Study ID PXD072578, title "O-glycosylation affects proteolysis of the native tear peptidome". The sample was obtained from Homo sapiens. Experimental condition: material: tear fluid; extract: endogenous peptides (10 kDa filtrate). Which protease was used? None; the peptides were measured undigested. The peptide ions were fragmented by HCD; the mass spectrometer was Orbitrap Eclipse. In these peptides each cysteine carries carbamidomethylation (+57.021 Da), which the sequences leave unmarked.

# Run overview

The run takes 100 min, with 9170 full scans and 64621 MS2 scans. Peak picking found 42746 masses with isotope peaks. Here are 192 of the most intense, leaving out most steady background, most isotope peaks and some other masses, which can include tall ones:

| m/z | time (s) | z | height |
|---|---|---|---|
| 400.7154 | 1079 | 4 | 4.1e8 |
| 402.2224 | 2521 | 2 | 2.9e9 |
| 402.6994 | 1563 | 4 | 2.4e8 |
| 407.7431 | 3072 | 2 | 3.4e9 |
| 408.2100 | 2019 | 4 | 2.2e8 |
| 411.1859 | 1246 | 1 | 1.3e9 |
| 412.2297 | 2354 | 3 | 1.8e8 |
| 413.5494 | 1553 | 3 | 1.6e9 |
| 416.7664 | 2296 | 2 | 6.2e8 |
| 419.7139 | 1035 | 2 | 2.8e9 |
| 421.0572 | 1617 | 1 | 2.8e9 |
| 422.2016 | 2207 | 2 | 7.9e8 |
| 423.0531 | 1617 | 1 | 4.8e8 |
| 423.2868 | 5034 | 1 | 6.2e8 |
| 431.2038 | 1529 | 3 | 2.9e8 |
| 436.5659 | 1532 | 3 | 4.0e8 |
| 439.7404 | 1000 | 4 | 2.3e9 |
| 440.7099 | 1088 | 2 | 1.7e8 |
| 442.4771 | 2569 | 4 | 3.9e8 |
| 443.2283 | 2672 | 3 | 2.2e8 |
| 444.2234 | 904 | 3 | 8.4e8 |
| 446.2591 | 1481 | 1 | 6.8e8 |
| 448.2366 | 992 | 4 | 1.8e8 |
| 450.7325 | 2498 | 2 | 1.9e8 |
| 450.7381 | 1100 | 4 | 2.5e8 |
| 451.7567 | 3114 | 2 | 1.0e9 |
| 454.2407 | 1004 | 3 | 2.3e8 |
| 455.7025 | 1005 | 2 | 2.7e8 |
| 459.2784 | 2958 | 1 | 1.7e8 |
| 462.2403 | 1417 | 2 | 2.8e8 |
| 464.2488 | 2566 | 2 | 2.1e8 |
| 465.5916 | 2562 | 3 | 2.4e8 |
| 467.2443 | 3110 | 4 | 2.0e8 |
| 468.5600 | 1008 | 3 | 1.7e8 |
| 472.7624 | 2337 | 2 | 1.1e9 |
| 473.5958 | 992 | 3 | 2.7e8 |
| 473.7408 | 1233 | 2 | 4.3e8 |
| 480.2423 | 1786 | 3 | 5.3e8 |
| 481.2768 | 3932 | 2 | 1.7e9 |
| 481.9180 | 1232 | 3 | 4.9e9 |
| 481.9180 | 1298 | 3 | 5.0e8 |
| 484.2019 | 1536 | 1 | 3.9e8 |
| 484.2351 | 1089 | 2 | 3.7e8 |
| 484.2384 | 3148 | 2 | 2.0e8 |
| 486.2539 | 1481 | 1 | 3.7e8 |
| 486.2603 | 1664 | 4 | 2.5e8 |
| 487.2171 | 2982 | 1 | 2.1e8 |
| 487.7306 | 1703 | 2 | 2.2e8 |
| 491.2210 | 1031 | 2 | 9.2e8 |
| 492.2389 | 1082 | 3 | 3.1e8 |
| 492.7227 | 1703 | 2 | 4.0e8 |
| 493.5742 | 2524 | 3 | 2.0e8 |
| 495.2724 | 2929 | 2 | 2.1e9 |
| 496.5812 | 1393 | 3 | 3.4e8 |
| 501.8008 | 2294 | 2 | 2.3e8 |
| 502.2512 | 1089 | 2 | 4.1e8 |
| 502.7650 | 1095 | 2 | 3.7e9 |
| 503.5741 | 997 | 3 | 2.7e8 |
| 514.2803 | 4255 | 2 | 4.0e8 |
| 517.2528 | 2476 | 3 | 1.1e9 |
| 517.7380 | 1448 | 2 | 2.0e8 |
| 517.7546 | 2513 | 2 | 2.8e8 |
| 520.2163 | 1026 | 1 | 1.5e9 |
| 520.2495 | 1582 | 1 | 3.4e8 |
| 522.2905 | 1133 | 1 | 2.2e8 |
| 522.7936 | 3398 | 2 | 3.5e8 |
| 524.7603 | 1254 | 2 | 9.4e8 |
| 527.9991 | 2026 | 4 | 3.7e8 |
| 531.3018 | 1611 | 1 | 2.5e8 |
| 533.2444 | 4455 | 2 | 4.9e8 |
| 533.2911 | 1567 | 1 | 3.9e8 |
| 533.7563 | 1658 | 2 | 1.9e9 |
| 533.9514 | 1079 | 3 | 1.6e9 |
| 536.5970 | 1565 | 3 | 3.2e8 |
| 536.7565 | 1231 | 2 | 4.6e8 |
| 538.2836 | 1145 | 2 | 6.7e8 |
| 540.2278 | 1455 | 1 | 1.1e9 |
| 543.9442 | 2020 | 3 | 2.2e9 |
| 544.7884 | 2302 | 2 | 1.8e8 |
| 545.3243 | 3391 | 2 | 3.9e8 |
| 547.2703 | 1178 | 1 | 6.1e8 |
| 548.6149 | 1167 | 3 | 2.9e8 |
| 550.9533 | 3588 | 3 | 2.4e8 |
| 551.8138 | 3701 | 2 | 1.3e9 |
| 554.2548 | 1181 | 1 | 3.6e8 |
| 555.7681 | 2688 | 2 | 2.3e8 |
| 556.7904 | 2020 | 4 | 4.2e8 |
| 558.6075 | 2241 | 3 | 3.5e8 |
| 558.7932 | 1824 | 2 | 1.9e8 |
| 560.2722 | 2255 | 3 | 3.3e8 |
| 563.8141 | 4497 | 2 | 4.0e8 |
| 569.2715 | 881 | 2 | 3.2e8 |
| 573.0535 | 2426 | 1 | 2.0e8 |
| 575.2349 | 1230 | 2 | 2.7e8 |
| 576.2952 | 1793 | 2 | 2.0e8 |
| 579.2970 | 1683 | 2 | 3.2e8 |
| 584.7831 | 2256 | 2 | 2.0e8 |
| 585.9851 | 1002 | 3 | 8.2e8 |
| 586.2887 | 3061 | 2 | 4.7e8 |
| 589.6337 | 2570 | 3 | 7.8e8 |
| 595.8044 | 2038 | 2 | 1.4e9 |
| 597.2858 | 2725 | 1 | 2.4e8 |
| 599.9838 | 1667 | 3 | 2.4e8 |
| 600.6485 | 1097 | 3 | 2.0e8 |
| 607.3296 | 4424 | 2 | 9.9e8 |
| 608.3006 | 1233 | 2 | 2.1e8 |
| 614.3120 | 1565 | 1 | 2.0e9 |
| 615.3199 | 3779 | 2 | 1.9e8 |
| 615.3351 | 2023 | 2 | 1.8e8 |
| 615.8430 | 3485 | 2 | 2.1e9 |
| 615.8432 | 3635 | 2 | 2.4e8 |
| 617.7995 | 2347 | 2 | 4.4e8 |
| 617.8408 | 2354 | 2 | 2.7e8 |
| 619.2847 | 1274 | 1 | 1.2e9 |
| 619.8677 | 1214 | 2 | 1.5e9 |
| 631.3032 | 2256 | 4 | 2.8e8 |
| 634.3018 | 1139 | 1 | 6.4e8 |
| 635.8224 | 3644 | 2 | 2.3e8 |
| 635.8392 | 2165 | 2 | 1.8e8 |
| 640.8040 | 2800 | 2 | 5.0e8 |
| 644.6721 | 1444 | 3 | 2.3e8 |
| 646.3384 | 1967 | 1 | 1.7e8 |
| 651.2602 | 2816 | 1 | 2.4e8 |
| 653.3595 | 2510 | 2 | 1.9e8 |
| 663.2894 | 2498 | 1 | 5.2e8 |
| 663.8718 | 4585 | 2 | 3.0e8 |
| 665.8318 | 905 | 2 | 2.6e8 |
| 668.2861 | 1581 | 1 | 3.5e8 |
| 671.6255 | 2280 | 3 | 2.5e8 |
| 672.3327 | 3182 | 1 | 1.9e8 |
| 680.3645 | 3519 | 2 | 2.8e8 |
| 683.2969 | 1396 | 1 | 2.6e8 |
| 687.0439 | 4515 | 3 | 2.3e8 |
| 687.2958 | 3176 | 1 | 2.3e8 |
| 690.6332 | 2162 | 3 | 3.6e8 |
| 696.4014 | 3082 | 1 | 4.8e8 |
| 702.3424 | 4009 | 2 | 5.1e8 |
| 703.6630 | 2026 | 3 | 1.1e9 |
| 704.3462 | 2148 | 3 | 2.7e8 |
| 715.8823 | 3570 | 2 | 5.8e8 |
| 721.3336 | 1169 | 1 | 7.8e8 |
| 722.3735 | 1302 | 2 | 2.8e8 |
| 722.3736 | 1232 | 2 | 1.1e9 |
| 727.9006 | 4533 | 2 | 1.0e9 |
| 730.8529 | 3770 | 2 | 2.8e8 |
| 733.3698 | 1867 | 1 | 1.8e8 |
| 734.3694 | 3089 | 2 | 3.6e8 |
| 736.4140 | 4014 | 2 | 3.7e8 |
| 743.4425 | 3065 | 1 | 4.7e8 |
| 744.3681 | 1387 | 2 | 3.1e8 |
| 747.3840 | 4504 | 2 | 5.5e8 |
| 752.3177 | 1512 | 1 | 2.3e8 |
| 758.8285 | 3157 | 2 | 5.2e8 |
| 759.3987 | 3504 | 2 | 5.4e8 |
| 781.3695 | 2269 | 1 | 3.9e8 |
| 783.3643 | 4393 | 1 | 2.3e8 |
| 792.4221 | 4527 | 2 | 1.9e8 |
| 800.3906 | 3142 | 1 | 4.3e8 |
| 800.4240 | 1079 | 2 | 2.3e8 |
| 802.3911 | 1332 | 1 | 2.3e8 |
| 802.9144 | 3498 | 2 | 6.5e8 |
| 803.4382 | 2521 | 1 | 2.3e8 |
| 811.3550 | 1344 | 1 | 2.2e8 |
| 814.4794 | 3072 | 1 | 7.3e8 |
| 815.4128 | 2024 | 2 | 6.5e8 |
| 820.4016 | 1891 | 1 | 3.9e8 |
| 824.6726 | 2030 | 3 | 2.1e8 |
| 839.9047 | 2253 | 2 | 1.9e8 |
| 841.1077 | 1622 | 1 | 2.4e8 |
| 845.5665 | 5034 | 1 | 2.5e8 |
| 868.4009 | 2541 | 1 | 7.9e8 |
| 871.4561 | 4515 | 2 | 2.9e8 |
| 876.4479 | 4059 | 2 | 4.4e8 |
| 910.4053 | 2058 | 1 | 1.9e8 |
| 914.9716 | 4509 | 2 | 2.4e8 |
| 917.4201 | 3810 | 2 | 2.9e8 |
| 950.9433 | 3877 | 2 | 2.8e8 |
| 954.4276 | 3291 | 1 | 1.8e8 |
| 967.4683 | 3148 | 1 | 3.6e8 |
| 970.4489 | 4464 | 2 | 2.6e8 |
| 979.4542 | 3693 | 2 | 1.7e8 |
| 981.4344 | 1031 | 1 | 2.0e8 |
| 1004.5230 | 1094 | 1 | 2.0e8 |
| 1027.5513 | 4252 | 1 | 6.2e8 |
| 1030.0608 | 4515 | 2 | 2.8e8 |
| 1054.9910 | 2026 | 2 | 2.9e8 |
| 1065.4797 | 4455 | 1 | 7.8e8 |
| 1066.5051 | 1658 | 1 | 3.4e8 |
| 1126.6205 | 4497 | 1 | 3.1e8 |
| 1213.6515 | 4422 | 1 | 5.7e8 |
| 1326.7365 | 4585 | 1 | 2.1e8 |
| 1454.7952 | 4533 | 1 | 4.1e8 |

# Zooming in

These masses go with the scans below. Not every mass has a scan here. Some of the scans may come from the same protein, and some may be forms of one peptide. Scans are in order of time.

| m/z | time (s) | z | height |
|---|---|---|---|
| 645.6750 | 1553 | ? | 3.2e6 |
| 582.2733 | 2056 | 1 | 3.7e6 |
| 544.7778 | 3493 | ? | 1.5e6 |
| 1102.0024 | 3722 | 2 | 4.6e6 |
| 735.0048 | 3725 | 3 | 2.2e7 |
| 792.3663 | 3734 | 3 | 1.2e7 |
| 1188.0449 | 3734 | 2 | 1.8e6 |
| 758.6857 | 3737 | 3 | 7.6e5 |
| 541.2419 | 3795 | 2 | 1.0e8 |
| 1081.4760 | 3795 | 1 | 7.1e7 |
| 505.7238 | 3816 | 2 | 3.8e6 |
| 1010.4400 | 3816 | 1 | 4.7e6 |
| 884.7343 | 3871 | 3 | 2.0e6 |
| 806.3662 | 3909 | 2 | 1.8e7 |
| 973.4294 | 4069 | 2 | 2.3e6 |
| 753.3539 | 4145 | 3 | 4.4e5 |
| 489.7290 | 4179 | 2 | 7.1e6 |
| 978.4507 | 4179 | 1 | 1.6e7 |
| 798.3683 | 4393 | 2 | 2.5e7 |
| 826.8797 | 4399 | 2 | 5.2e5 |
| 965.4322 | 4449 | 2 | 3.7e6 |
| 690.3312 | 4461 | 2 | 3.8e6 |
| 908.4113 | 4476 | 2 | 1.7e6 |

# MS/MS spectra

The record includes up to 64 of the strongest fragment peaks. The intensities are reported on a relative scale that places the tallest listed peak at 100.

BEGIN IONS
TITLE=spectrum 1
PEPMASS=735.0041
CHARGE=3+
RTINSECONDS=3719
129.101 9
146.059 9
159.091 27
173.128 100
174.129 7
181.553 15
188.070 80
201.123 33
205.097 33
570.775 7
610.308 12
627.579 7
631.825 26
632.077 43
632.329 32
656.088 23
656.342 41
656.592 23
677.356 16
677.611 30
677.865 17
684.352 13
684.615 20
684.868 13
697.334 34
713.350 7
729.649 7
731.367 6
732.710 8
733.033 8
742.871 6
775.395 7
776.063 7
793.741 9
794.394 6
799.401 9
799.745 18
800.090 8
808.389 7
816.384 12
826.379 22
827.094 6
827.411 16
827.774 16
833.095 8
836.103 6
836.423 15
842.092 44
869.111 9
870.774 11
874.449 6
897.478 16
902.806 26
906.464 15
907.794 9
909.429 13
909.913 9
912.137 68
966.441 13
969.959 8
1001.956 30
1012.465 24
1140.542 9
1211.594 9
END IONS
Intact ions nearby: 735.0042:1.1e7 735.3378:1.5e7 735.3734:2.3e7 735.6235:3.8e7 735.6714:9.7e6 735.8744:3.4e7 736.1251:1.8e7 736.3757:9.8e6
Best candidate: SLANWM[+15.9949]CLAKWESGYNTR (confidence 0.90)
From: Lysozyme C (LYZ, P61626)
Identified fragments: imm. W 159.091 | a2 173.128 | a2 M+1 174.129 | b2 201.123 | y9^2 570.775 | y5 610.308 | y6 697.334 | y12^2 742.871 | y13^2 816.384 | y7 826.379 | y14^2 909.429 | y15^2 966.441 | y16-CH4SO^2 969.959 | y16^2 1001.956 | y8 1012.465 | y9 1140.542 | y10 1211.594

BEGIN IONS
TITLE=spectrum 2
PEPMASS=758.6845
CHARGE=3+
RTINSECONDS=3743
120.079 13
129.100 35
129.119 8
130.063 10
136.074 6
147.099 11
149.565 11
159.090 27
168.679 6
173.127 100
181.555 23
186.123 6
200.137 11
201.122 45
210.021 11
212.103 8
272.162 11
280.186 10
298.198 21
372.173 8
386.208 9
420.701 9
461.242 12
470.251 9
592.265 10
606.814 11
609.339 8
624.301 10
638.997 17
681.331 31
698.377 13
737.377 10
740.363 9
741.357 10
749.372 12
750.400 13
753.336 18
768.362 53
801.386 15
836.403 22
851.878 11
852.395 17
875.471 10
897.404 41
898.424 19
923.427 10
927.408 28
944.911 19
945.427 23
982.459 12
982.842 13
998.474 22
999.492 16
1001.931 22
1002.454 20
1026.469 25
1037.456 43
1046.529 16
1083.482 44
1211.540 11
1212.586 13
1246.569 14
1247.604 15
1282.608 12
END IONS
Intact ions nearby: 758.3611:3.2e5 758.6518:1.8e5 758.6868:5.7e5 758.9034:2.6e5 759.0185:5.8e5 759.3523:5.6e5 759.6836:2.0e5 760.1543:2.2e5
Against scan 1, this peptide measures about 71.04 Da heavier. Shared peaks include scan 1's b2. Shifted by that mass, divided by the ion's charge: that scan's y6 to 768.362 (y7 here), y7 to 897.404 (y8 here), y8 to 1083.482 (y9 here), y10 to 1282.608 (y11 here), y16^2 to 1037.456 (y17^2 here).
Best candidate: SLANWM[+15.9949]CLAKWESGYNTRA (confidence 0.99)
From: Lysozyme C (LYZ, P61626)
Identified fragments: imm. Y 136.074 | imm. W 159.090 | a2 173.127 | AK internal 200.137 | b2 201.122 | b3 272.162 | b4 386.208 | y4 461.242 | y5 624.301 | y6 681.331 | y7 768.362 | y14^2 851.878 | y8 897.404 | y15^2 944.911 | y16^2 1001.931 | y17^2 1037.456 | y9 1083.482 | y11 1282.608

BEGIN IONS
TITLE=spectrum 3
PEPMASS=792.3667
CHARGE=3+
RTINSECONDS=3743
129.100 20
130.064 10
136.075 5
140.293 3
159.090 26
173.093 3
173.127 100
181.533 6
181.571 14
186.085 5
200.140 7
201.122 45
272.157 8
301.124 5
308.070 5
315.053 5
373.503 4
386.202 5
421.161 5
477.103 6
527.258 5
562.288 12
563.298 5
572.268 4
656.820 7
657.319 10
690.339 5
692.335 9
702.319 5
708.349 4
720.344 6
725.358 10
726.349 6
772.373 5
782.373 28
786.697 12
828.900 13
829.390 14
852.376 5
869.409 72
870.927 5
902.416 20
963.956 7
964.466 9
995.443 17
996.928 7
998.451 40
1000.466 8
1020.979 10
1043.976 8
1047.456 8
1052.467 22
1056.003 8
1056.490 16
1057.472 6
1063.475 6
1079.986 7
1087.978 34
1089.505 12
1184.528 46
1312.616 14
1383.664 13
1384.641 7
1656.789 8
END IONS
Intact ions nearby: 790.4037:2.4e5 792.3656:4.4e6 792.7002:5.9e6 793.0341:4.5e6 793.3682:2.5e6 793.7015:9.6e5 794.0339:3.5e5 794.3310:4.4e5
Compared with scan 2, the neutral mass is about 101.05 Da heavier. The peaks in common include that scan's b2, b3 and b4. Moved by the same mass: scan 2's y4 to 562.288 (y5 here), y5 to 725.358 (y6 here), y6 to 782.373 (y7 here), y7 to 869.409 (y8 here), y8 to 998.451 (y9 here).
Best candidate: SLANWM[+15.9949]CLAKWESGYNTRAT (confidence 0.99)
From: Lysozyme C (LYZ, P61626)
Identified fragments: imm. Y 136.075 | imm. W 159.090 | y2-H2O 173.093 | a2 173.127 | AN internal 186.085 | AK internal 200.140 | b2 201.122 | b3 272.157 | M[+15.9949]C internal 308.070 | b4 386.202 | y5 562.288 | y11^2 656.820 | y11^2 M+1 657.319 | y12^2 692.335 | y6 725.358 | y7 782.373 | precursor-NH3^3 786.697 | y14^2 828.900 | y8-NH3 852.376 | y8 869.409 | y15^2 902.416 | y16^2 995.443 | y9 998.451 | y17-NH3^2 1043.976 | y17^2 1052.467 | b9 1063.475 | y18^2 1087.978 | y10 1184.528 | y11 1312.616 | y12 1383.664 | y14 1656.789

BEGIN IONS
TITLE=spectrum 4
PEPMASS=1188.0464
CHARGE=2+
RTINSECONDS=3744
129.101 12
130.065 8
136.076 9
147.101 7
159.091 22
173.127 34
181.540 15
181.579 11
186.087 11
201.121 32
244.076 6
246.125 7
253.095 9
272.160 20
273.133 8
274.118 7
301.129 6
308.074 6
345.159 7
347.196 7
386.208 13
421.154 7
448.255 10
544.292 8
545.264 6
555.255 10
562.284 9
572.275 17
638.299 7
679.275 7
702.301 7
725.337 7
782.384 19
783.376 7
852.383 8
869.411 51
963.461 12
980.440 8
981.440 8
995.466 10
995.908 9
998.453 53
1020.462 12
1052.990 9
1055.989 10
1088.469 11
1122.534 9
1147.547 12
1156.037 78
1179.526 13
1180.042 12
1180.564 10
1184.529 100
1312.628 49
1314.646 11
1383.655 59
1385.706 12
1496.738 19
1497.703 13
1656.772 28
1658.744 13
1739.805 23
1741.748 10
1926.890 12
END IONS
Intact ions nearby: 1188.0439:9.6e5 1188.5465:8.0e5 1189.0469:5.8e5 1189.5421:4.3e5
Same neutral mass as scan 3, at another charge and at about the same time. Shared peaks include scan 3's y7, y8, y9, y10, y11, y12, y14 and y16^2.
Best candidate: SLANWM[+15.9949]CLAKWESGYNTRAT (confidence 0.99)
From: Lysozyme C (LYZ, P61626)
Identified fragments: imm. Y 136.076 | imm. W 159.091 | a2 173.127 | AN internal 186.087 | b2 201.121 | b3 272.160 | NW-CO internal 273.133 | NW internal 301.129 | M[+15.9949]C internal 308.074 | CLA internal 345.159 | b4 386.208 | M[+15.9949]CL internal 421.154 | y4 448.255 | y5-H2O 544.292 | y5-NH3 545.264 | b5-NH3 555.255 | y5 562.284 | b5 572.275 | b6-NH3 702.301 | y7 782.384 | y8-NH3 852.383 | y8 869.411 | y9-H2O 980.440 | y9-NH3 981.440 | y16^2 995.466 | y9 998.453 | precursor-NH3^2 1179.526 | y10 1184.529 | y11 1312.628 | y12 1383.655 | y13 1496.738 | y14 1656.772 | y15-CH4SO 1739.805

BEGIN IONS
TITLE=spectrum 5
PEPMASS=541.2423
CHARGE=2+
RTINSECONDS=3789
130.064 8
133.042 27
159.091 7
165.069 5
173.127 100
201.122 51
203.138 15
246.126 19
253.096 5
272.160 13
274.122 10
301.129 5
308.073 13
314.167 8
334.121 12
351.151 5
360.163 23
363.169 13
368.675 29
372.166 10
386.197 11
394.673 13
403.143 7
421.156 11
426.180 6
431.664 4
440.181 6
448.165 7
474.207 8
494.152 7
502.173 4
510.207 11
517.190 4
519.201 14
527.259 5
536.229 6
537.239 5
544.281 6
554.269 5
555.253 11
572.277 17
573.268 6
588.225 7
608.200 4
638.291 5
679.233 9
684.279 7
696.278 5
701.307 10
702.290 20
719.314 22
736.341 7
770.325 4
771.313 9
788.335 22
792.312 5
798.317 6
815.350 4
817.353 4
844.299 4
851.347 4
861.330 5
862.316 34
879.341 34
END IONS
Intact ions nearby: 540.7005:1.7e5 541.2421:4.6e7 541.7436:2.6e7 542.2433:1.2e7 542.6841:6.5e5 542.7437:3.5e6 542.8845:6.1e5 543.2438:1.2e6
Compared with scan 2, the neutral mass is about 1192.56 Da lighter. Shared peaks include that scan's b2, b3 and b4.
Best candidate: SLANWM[+15.9949]CLA (confidence 0.99)
From: Lysozyme C (LYZ, P61626)
Identified fragments: imm. C(cam) 133.042 | imm. W 159.091 | a2 173.127 | b2 201.122 | y2 203.138 | CL-CO internal 246.126 | b3 272.160 | CL internal 274.122 | NW internal 301.129 | M[+15.9949]C internal 308.073 | WM[+15.9949] internal 334.121 | y3 363.169 | ANW internal 372.166 | b4 386.197 | M[+15.9949]CL internal 421.156 | NWM[+15.9949] internal 448.165 | WM[+15.9949]C internal 494.152 | y4 510.207 | ANWM[+15.9949] internal 519.201 | a5 544.281 | b5-H2O 554.269 | b5-NH3 555.253 | b5 572.277 | y5 696.278 | b6-H2O 701.307 | b6-NH3 702.290 | b6 719.314 | b7-CH4SO 815.350 | a7 851.347 | b7-H2O 861.330 | b7-NH3 862.316 | b7 879.341

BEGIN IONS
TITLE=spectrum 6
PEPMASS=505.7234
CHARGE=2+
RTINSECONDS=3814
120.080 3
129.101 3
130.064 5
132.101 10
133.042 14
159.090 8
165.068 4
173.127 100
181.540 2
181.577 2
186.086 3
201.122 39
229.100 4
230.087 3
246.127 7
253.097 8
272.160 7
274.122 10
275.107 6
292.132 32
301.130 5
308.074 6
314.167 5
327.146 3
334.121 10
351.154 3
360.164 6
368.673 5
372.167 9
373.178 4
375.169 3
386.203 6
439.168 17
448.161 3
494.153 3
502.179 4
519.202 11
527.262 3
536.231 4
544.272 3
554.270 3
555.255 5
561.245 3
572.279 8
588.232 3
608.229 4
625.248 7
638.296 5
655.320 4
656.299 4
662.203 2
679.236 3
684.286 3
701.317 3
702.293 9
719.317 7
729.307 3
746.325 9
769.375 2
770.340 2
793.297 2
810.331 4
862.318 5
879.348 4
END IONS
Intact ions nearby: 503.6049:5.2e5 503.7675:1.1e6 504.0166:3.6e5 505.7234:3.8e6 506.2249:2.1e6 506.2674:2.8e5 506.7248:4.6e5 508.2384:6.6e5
Relative to scan 5, this peptide measures about 71.04 Da lighter. The peaks in common include scan 5's b2, b3, b4, b5, b6 and b7. Shifted by that mass: scan 5's y2 to 132.101 (y1 here), y3 to 292.132 (y2 here), y4 to 439.168 (y3 here), y5 to 625.248 (y4 here).
Best candidate: SLANWM[+15.9949]CL (confidence 0.99)
From: Lysozyme C (LYZ, P61626)
Identified fragments: y1 132.101 | imm. C(cam) 133.042 | imm. W 159.090 | a2 173.127 | AN internal 186.086 | b2 201.122 | b3 272.160 | y2-H2O 274.122 | y2 292.132 | NW internal 301.130 | M[+15.9949]C internal 308.074 | WM[+15.9949] internal 334.121 | ANW internal 372.167 | y3-CH4SO 375.169 | b4 386.203 | y3 439.168 | NWM[+15.9949] internal 448.161 | WM[+15.9949]C internal 494.153 | ANWM[+15.9949] internal 519.202 | b5-H2O 554.270 | b5-NH3 555.255 | y4-CH4SO 561.245 | b5 572.279 | y4 625.248 | b6-CH4SO 655.320 | b6-NH3 702.293 | b6 719.317 | y6-CH4SO 746.325 | y6-NH3 793.297 | y6 810.331 | b7-NH3 862.318 | b7 879.348

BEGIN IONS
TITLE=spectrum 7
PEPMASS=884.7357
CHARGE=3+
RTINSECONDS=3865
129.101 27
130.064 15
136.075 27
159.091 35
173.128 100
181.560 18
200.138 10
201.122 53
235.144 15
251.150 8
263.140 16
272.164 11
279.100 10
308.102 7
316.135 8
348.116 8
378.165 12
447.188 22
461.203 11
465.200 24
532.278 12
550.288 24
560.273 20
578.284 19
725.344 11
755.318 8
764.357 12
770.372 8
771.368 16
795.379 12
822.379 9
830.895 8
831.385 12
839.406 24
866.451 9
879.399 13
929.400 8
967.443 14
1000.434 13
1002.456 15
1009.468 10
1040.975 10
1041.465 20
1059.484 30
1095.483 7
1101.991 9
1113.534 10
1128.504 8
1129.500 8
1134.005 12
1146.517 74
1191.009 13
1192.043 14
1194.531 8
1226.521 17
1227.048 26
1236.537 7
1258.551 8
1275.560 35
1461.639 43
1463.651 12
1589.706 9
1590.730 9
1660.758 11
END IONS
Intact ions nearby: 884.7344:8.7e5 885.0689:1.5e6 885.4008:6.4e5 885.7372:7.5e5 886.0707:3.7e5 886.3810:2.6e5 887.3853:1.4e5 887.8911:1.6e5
Compared with scan 3, the neutral mass is about 277.11 Da heavier. Recurring here: that scan's b2 and b3. Moved by the same mass: that scan's y5 to 839.406 (y7 here), y6 to 1002.456 (y8 here), y7 to 1059.484 (y9 here), y8 to 1146.517 (y10 here), y9 to 1275.560 (y11 here).
Best candidate: SLANWM[+15.9949]CLAKWESGYNTRATNY (confidence 0.99)
From: Lysozyme C (LYZ, P61626)
Identified fragments: imm. Y 136.075 | imm. W 159.091 | a2 173.128 | AK internal 200.138 | b2 201.122 | b3 272.164 | y2-NH3 279.100 | y6 725.344 | y13^2 795.379 | y7-NH3 822.379 | y14^2 830.895 | y7 839.406 | y16^2 967.443 | y8 1002.456 | y17^2 1040.975 | y9-H2O 1041.465 | y9 1059.484 | b19^2 1128.504 | y10-NH3 1129.500 | y18^2 1134.005 | y10 1146.517 | y19^2 1191.009 | y20^2 1226.521 | b21-H2O^2 1227.048 | y11-NH3 1258.551 | y11 1275.560 | y12 1461.639 | y13 1589.706 | y14 1660.758

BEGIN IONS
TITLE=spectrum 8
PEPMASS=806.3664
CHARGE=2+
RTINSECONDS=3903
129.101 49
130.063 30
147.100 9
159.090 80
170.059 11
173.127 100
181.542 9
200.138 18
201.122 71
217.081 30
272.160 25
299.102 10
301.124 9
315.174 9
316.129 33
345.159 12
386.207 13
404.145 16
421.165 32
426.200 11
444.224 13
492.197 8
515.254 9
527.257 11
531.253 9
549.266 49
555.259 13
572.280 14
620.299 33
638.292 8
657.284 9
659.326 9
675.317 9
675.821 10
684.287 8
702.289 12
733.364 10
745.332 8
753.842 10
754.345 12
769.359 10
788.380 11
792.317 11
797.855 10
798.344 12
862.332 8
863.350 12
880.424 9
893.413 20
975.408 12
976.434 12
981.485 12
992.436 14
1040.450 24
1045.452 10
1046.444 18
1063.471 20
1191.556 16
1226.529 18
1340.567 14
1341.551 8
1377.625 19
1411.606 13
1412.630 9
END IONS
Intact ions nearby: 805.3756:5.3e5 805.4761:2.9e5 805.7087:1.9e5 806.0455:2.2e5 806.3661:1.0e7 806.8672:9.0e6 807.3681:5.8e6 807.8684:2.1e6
Against scan 5, this peptide measures about 530.25 Da heavier. Recurring here: that scan's b2, b3, b4 and b5. Moved by the same mass: that scan's y3 to 893.413 (y7 here), y4 to 1040.450 (y8 here), y5 to 1226.529 (y9 here).
Best candidate: SLANWM[+15.9949]CLAKWES (confidence 0.99)
From: Lysozyme C (LYZ, P61626)
Identified fragments: imm. W 159.090 | a2 173.127 | AK internal 200.138 | b2 201.122 | y2-H2O 217.081 | b3 272.160 | WE internal 316.129 | CLA internal 345.159 | b4 386.207 | y3 421.165 | KWE internal 444.224 | y4-H2O 531.253 | y4 549.266 | b5-NH3 555.259 | b5 572.280 | y5 620.299 | b6-NH3 702.289 | b12-NH3^2 745.332 | b12^2 753.842 | y12-NH3^2 754.345 | precursor-NH3^2 797.855 | b7-NH3 862.332 | y7 893.413 | b8-NH3 975.408 | b8 992.436 | y8 1040.450 | b9-H2O 1045.452 | b9-NH3 1046.444 | b9 1063.471 | b10 1191.556 | y9 1226.529 | y10 1340.567 | b11 1377.625 | y11 1411.606

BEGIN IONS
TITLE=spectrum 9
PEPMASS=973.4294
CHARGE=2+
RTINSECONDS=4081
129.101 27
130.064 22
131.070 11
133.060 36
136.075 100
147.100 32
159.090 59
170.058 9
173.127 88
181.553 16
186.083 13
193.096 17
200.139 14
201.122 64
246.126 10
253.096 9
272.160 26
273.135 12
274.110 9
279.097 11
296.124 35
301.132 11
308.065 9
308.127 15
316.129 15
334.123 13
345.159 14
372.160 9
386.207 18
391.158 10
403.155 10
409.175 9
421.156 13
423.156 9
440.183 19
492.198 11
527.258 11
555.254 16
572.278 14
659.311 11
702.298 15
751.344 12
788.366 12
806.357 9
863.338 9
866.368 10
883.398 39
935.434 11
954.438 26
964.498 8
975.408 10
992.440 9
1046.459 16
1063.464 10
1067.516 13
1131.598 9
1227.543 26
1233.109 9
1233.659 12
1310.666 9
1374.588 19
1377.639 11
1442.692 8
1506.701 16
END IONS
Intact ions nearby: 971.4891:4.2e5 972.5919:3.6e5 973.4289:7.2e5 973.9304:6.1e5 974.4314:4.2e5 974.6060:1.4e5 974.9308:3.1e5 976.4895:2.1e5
Against scan 1, the neutral mass is about 257.15 Da lighter. The peaks in common include that scan's b2. Shifted by that mass: that scan's y6 to 440.183 (y4 here), y9 to 883.398 (y7 here), y10 to 954.438 (y8 here).
Best candidate: SLANWM[+15.9949]CLAKWESGYN (confidence 0.99)
From: Lysozyme C (LYZ, P61626)
Identified fragments: y1 133.060 | imm. Y 136.075 | imm. W 159.090 | a2 173.127 | AK internal 200.139 | b2 201.122 | b3 272.160 | NW-CO internal 273.135 | y2-NH3 279.097 | y2 296.124 | NW internal 301.132 | SGY internal 308.127 | WE internal 316.129 | WM[+15.9949] internal 334.123 | CLA internal 345.159 | b4 386.207 | M[+15.9949]CL internal 421.156 | y4-NH3 423.156 | y4 440.183 | M[+15.9949]CLA internal 492.198 | b5-NH3 555.254 | b5 572.278 | b6-NH3 702.298 | b13-H2O^2 788.366 | y7-NH3 866.368 | y7 883.398 | y8 954.438 | b8-NH3 975.408 | b8 992.440 | b9-NH3 1046.459 | b9 1063.464 | y9 1067.516 | y10 1227.543 | y11 1374.588 | b11 1377.639 | b12-CH4SO 1442.692 | b12 1506.701

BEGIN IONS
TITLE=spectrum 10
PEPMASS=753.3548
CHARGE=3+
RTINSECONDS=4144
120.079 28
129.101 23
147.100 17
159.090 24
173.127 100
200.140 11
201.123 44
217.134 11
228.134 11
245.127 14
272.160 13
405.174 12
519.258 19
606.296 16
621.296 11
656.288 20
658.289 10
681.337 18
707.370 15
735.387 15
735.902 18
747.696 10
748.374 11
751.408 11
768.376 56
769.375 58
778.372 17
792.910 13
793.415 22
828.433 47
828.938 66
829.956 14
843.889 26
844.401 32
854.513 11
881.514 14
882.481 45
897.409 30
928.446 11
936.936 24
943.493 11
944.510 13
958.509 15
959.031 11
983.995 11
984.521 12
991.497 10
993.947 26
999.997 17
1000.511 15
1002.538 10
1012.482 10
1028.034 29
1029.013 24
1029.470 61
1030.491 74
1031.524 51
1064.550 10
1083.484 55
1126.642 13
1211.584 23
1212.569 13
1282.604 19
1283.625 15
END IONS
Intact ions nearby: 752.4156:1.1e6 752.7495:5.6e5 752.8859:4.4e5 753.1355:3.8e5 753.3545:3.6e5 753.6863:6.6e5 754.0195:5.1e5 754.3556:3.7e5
Relative to scan 2, the neutral mass is about 15.99 Da lighter. Recurring here: that scan's b2, b3, y6, y7, y8, y9 and y11. Shifted by that mass, divided by the ion's charge: scan 2's y14^2 to 843.889, y15^2 to 936.936, y16^2 to 993.947, y17^2 to 1029.470.
Best candidate: SLANWMCLAKWESGYNTRA (confidence 0.99)
From: Lysozyme C (LYZ, P61626)
Identified fragments: imm. W 159.090 | a2 173.127 | AK internal 200.140 | b2 201.123 | b3 272.160 | y10^2 606.296 | y6 681.337 | y7 768.376 | y13-H2O^2 769.375 | y13^2 778.372 | y14^2 843.889 | y8 897.409 | y15^2 936.936 | y16^2 993.947 | y17^2 1029.470 | y9 1083.484 | y10 1211.584 | y11 1282.604

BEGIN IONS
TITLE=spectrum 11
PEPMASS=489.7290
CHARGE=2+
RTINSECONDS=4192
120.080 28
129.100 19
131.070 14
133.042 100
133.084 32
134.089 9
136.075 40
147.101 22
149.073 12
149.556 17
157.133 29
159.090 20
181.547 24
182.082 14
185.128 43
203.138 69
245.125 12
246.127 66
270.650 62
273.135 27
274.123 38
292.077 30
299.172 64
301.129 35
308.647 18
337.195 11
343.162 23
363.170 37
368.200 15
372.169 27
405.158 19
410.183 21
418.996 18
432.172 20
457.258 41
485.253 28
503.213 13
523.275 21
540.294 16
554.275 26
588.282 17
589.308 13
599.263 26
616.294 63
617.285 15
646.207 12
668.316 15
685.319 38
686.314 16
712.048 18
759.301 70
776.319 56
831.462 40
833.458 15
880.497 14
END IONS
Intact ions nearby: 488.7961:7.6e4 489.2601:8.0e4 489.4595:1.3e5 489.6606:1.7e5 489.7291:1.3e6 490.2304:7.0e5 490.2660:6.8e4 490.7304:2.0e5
Against scan 5, this peptide measures about 103.03 Da lighter. The peaks in common include that scan's y2 and y3. Moved by the same mass: that scan's b6 to 616.294 (b5 here), b7 to 776.319 (b6 here).
Best candidate: LANWMCLA (confidence 0.85)
From: Lysozyme C (LYZ, P61626)
Identified fragments: imm. C(cam) 133.042 | a2 157.133 | imm. W 159.090 | b2 185.128 | y2 203.138 | b3 299.172 | y3 363.170 | ANW internal 372.169 | NWM internal 432.172 | a4 457.258 | b4 485.253 | b5-NH3 599.263 | b5 616.294 | b6-NH3 759.301 | b6 776.319

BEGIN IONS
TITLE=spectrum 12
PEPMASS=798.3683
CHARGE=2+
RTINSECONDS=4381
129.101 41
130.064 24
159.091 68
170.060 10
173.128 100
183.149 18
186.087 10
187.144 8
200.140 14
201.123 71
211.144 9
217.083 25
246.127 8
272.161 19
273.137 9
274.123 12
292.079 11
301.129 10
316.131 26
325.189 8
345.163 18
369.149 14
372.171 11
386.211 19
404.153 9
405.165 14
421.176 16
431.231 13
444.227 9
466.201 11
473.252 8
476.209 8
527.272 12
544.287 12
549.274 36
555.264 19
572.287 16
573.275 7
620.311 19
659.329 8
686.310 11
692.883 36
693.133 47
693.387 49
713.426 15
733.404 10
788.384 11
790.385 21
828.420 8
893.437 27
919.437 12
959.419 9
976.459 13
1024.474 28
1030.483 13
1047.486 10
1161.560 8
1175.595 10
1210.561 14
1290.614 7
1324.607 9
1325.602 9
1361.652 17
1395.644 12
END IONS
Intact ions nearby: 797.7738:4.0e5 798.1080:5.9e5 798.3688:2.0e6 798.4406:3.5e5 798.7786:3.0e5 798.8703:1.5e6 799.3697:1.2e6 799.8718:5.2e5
Compared with scan 8, this peptide measures about 16.00 Da lighter. The peaks in common include scan 8's b2, b3, b4, b5, y3, y4 and y5. Moved by the same mass: that scan's b8 to 976.459, b9 to 1047.486, b11 to 1361.652, y8 to 1024.474.
Best candidate: SLANWMCLAKWES (confidence 0.99)
From: Lysozyme C (LYZ, P61626)
Identified fragments: imm. W 159.091 | a2 173.128 | AK internal 200.140 | b2 201.123 | y2-H2O 217.083 | b3 272.161 | CL internal 274.123 | WE internal 316.131 | CLA internal 345.163 | ANW internal 372.171 | b4 386.211 | MCL internal 405.165 | y3 421.176 | KWE internal 444.227 | y4 549.274 | b5-NH3 555.264 | b5 572.287 | y5 620.311 | b6-NH3 686.310 | y6 733.404 | y7 893.437 | b8-NH3 959.419 | b8 976.459 | y8 1024.474 | b9 1047.486 | b10 1175.595 | y9 1210.561 | y10 1324.607 | y10 M+1 1325.602 | b11 1361.652 | y11 1395.644

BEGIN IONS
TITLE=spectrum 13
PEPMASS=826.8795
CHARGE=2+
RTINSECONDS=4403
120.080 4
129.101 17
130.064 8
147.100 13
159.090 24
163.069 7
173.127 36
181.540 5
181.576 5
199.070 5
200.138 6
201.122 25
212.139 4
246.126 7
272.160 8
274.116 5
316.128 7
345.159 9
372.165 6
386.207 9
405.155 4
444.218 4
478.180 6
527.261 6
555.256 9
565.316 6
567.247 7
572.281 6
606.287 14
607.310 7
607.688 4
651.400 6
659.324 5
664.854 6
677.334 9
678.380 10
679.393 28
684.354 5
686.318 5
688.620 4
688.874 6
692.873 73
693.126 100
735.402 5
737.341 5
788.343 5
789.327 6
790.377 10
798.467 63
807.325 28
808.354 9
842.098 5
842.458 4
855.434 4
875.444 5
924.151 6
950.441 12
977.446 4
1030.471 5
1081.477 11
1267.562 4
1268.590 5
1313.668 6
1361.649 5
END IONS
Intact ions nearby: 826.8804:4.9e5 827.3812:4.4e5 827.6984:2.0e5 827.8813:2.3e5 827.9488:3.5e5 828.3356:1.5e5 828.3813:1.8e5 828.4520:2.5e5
Against scan 12, the neutral mass is about 57.02 Da heavier. Recurring here: that scan's b2, b3, b4, b5 and b11. Moved by the same mass: scan 12's y4 to 606.287 (y5 here), y5 to 677.334 (y6 here), y7 to 950.441 (y8 here), y8 to 1081.477 (y9 here), y9 to 1267.562 (y10 here).
Best candidate: SLANWMCLAKWESG (confidence 0.99)
From: Lysozyme C (LYZ, P61626)
Identified fragments: imm. W 159.090 | y2 163.069 | a2 173.127 | b2 201.122 | b3 272.160 | CLA internal 345.159 | ANW internal 372.165 | b4 386.207 | b5-NH3 555.256 | b5 572.281 | y5 606.287 | y6-H2O 659.324 | y6 677.334 | b12-NH3^2 737.341 | y8 950.441 | y9 1081.477 | y10 1267.562 | b11 1361.649

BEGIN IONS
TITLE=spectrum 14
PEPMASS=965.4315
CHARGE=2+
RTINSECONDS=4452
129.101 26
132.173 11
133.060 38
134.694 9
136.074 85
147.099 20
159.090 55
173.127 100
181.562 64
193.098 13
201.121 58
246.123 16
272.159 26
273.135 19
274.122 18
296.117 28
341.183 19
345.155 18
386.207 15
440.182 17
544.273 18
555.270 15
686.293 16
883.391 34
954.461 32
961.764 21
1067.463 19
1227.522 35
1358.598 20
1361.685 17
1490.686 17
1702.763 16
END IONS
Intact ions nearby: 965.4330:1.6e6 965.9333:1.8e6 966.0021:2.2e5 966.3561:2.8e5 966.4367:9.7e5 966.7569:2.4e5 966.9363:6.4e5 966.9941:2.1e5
Relative to scan 9, the neutral mass is about 16.00 Da lighter. Recurring here: scan 9's b2, b3, b4, y1, y4, y7 and y10. Shifted by that mass: that scan's b12 to 1490.686, y11 to 1358.598.
Best candidate: SLANWMCLAKWESGYN (confidence 0.99)
From: Lysozyme C (LYZ, P61626)
Identified fragments: y1 133.060 | imm. Y 136.074 | imm. W 159.090 | a2 173.127 | b2 201.121 | b3 272.159 | CL internal 274.122 | CLA internal 345.155 | b4 386.207 | y4 440.182 | b6-NH3 686.293 | y7 883.391 | y10 1227.522 | y11 1358.598 | b12 1490.686

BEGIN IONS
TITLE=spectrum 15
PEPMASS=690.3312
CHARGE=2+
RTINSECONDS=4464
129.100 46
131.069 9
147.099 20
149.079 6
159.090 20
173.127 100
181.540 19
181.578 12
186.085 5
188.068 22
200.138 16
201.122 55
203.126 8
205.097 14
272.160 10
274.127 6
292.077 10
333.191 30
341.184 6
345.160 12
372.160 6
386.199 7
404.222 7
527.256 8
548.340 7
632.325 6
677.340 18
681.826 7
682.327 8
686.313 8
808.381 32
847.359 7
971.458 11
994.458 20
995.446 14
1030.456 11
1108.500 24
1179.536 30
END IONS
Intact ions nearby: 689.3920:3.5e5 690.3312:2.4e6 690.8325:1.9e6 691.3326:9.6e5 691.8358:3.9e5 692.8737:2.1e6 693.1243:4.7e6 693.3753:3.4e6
Compared with scan 12, the neutral mass is about 216.07 Da lighter. Recurring here: that scan's b2 and b3. Moved by the same mass: that scan's y3 to 205.097 (y1 here), y4 to 333.191 (y2 here), y8 to 808.381 (y6 here).
Best candidate: SLANWMCLAKW (confidence 0.99)
From: Lysozyme C (LYZ, P61626)
Identified fragments: imm. W 159.090 | a2 173.127 | AN internal 186.085 | AK internal 200.138 | b2 201.122 | y1 205.097 | b3 272.160 | MC internal 292.077 | y2 333.191 | CLA internal 345.160 | b4 386.199 | y3 404.222 | y5 677.340 | precursor-NH3^2 681.826 | precursor-NH3^2 M+1 682.327 | y6 808.381 | y7 994.458 | b9-NH3 1030.456 | y8 1108.500 | y9 1179.536

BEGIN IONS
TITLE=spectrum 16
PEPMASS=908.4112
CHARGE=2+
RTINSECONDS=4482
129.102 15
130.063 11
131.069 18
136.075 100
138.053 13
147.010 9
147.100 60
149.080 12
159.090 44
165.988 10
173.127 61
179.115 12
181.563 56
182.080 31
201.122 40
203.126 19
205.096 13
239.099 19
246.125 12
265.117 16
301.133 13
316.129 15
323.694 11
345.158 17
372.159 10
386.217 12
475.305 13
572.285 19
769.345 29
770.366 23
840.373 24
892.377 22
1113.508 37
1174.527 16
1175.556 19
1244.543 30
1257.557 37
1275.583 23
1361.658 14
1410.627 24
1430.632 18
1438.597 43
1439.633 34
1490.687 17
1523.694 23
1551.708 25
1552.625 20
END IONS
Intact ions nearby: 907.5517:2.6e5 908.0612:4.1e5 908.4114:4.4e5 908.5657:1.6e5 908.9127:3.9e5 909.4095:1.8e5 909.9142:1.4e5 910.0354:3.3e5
Relative to scan 14, the neutral mass is about 114.04 Da lighter. Shared peaks include scan 14's b2 and b12. Shifted by that mass: scan 14's y7 to 769.345 (y6 here), y11 to 1244.543 (y10 here).
Best candidate: SLANWMCLAKWESGY (confidence 0.99)
From: Lysozyme C (LYZ, P61626)
Identified fragments: imm. Y 136.075 | imm. W 159.090 | a2 173.127 | y1 182.080 | b2 201.122 | y2 239.099 | WE internal 316.129 | CLA internal 345.158 | AKW internal 386.217 | b5 572.285 | y6 769.345 | y7 840.373 | y9 1113.508 | b10 1175.556 | y10 1244.543 | b11 1361.658 | y11 1430.632 | b12 1490.687

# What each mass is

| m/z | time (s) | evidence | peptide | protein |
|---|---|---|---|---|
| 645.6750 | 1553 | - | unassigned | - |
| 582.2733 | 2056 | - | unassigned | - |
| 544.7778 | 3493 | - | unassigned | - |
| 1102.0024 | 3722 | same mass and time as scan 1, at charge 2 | SLANWM[+15.9949]CLAKWESGYNTR | LYZ |
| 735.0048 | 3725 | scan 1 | SLANWM[+15.9949]CLAKWESGYNTR | LYZ |
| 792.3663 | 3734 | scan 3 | SLANWM[+15.9949]CLAKWESGYNTRAT | LYZ |
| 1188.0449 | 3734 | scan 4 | SLANWM[+15.9949]CLAKWESGYNTRAT | LYZ |
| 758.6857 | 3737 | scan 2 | SLANWM[+15.9949]CLAKWESGYNTRA | LYZ |
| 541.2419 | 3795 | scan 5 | SLANWM[+15.9949]CLA | LYZ |
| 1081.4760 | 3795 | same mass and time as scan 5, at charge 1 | SLANWM[+15.9949]CLA | LYZ |
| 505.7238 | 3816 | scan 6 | SLANWM[+15.9949]CL | LYZ |
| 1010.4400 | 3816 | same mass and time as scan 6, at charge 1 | SLANWM[+15.9949]CL | LYZ |
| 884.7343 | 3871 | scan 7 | SLANWM[+15.9949]CLAKWESGYNTRATNY | LYZ |
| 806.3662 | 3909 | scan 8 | SLANWM[+15.9949]CLAKWES | LYZ |
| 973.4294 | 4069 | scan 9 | SLANWM[+15.9949]CLAKWESGYN | LYZ |
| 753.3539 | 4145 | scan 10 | SLANWMCLAKWESGYNTRA | LYZ |
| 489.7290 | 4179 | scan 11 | LANWMCLA | LYZ |
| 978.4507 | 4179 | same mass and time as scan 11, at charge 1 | LANWMCLA | LYZ |
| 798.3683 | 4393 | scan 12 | SLANWMCLAKWES | LYZ |
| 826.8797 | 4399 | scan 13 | SLANWMCLAKWESG | LYZ |
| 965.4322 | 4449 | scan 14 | SLANWMCLAKWESGYN | LYZ |
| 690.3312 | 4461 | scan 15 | SLANWMCLAKW | LYZ |
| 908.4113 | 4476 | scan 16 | SLANWMCLAKWESGY | LYZ |

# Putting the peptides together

- Scans 1, 2, 3, 4, 5, 6, 7, 8, 9, 10, 11, 12, 13, 14, 15 and 16: 12 peptides of Lysozyme C (LYZ, P61626). These scans cover residues 42-63 of its 148 residues.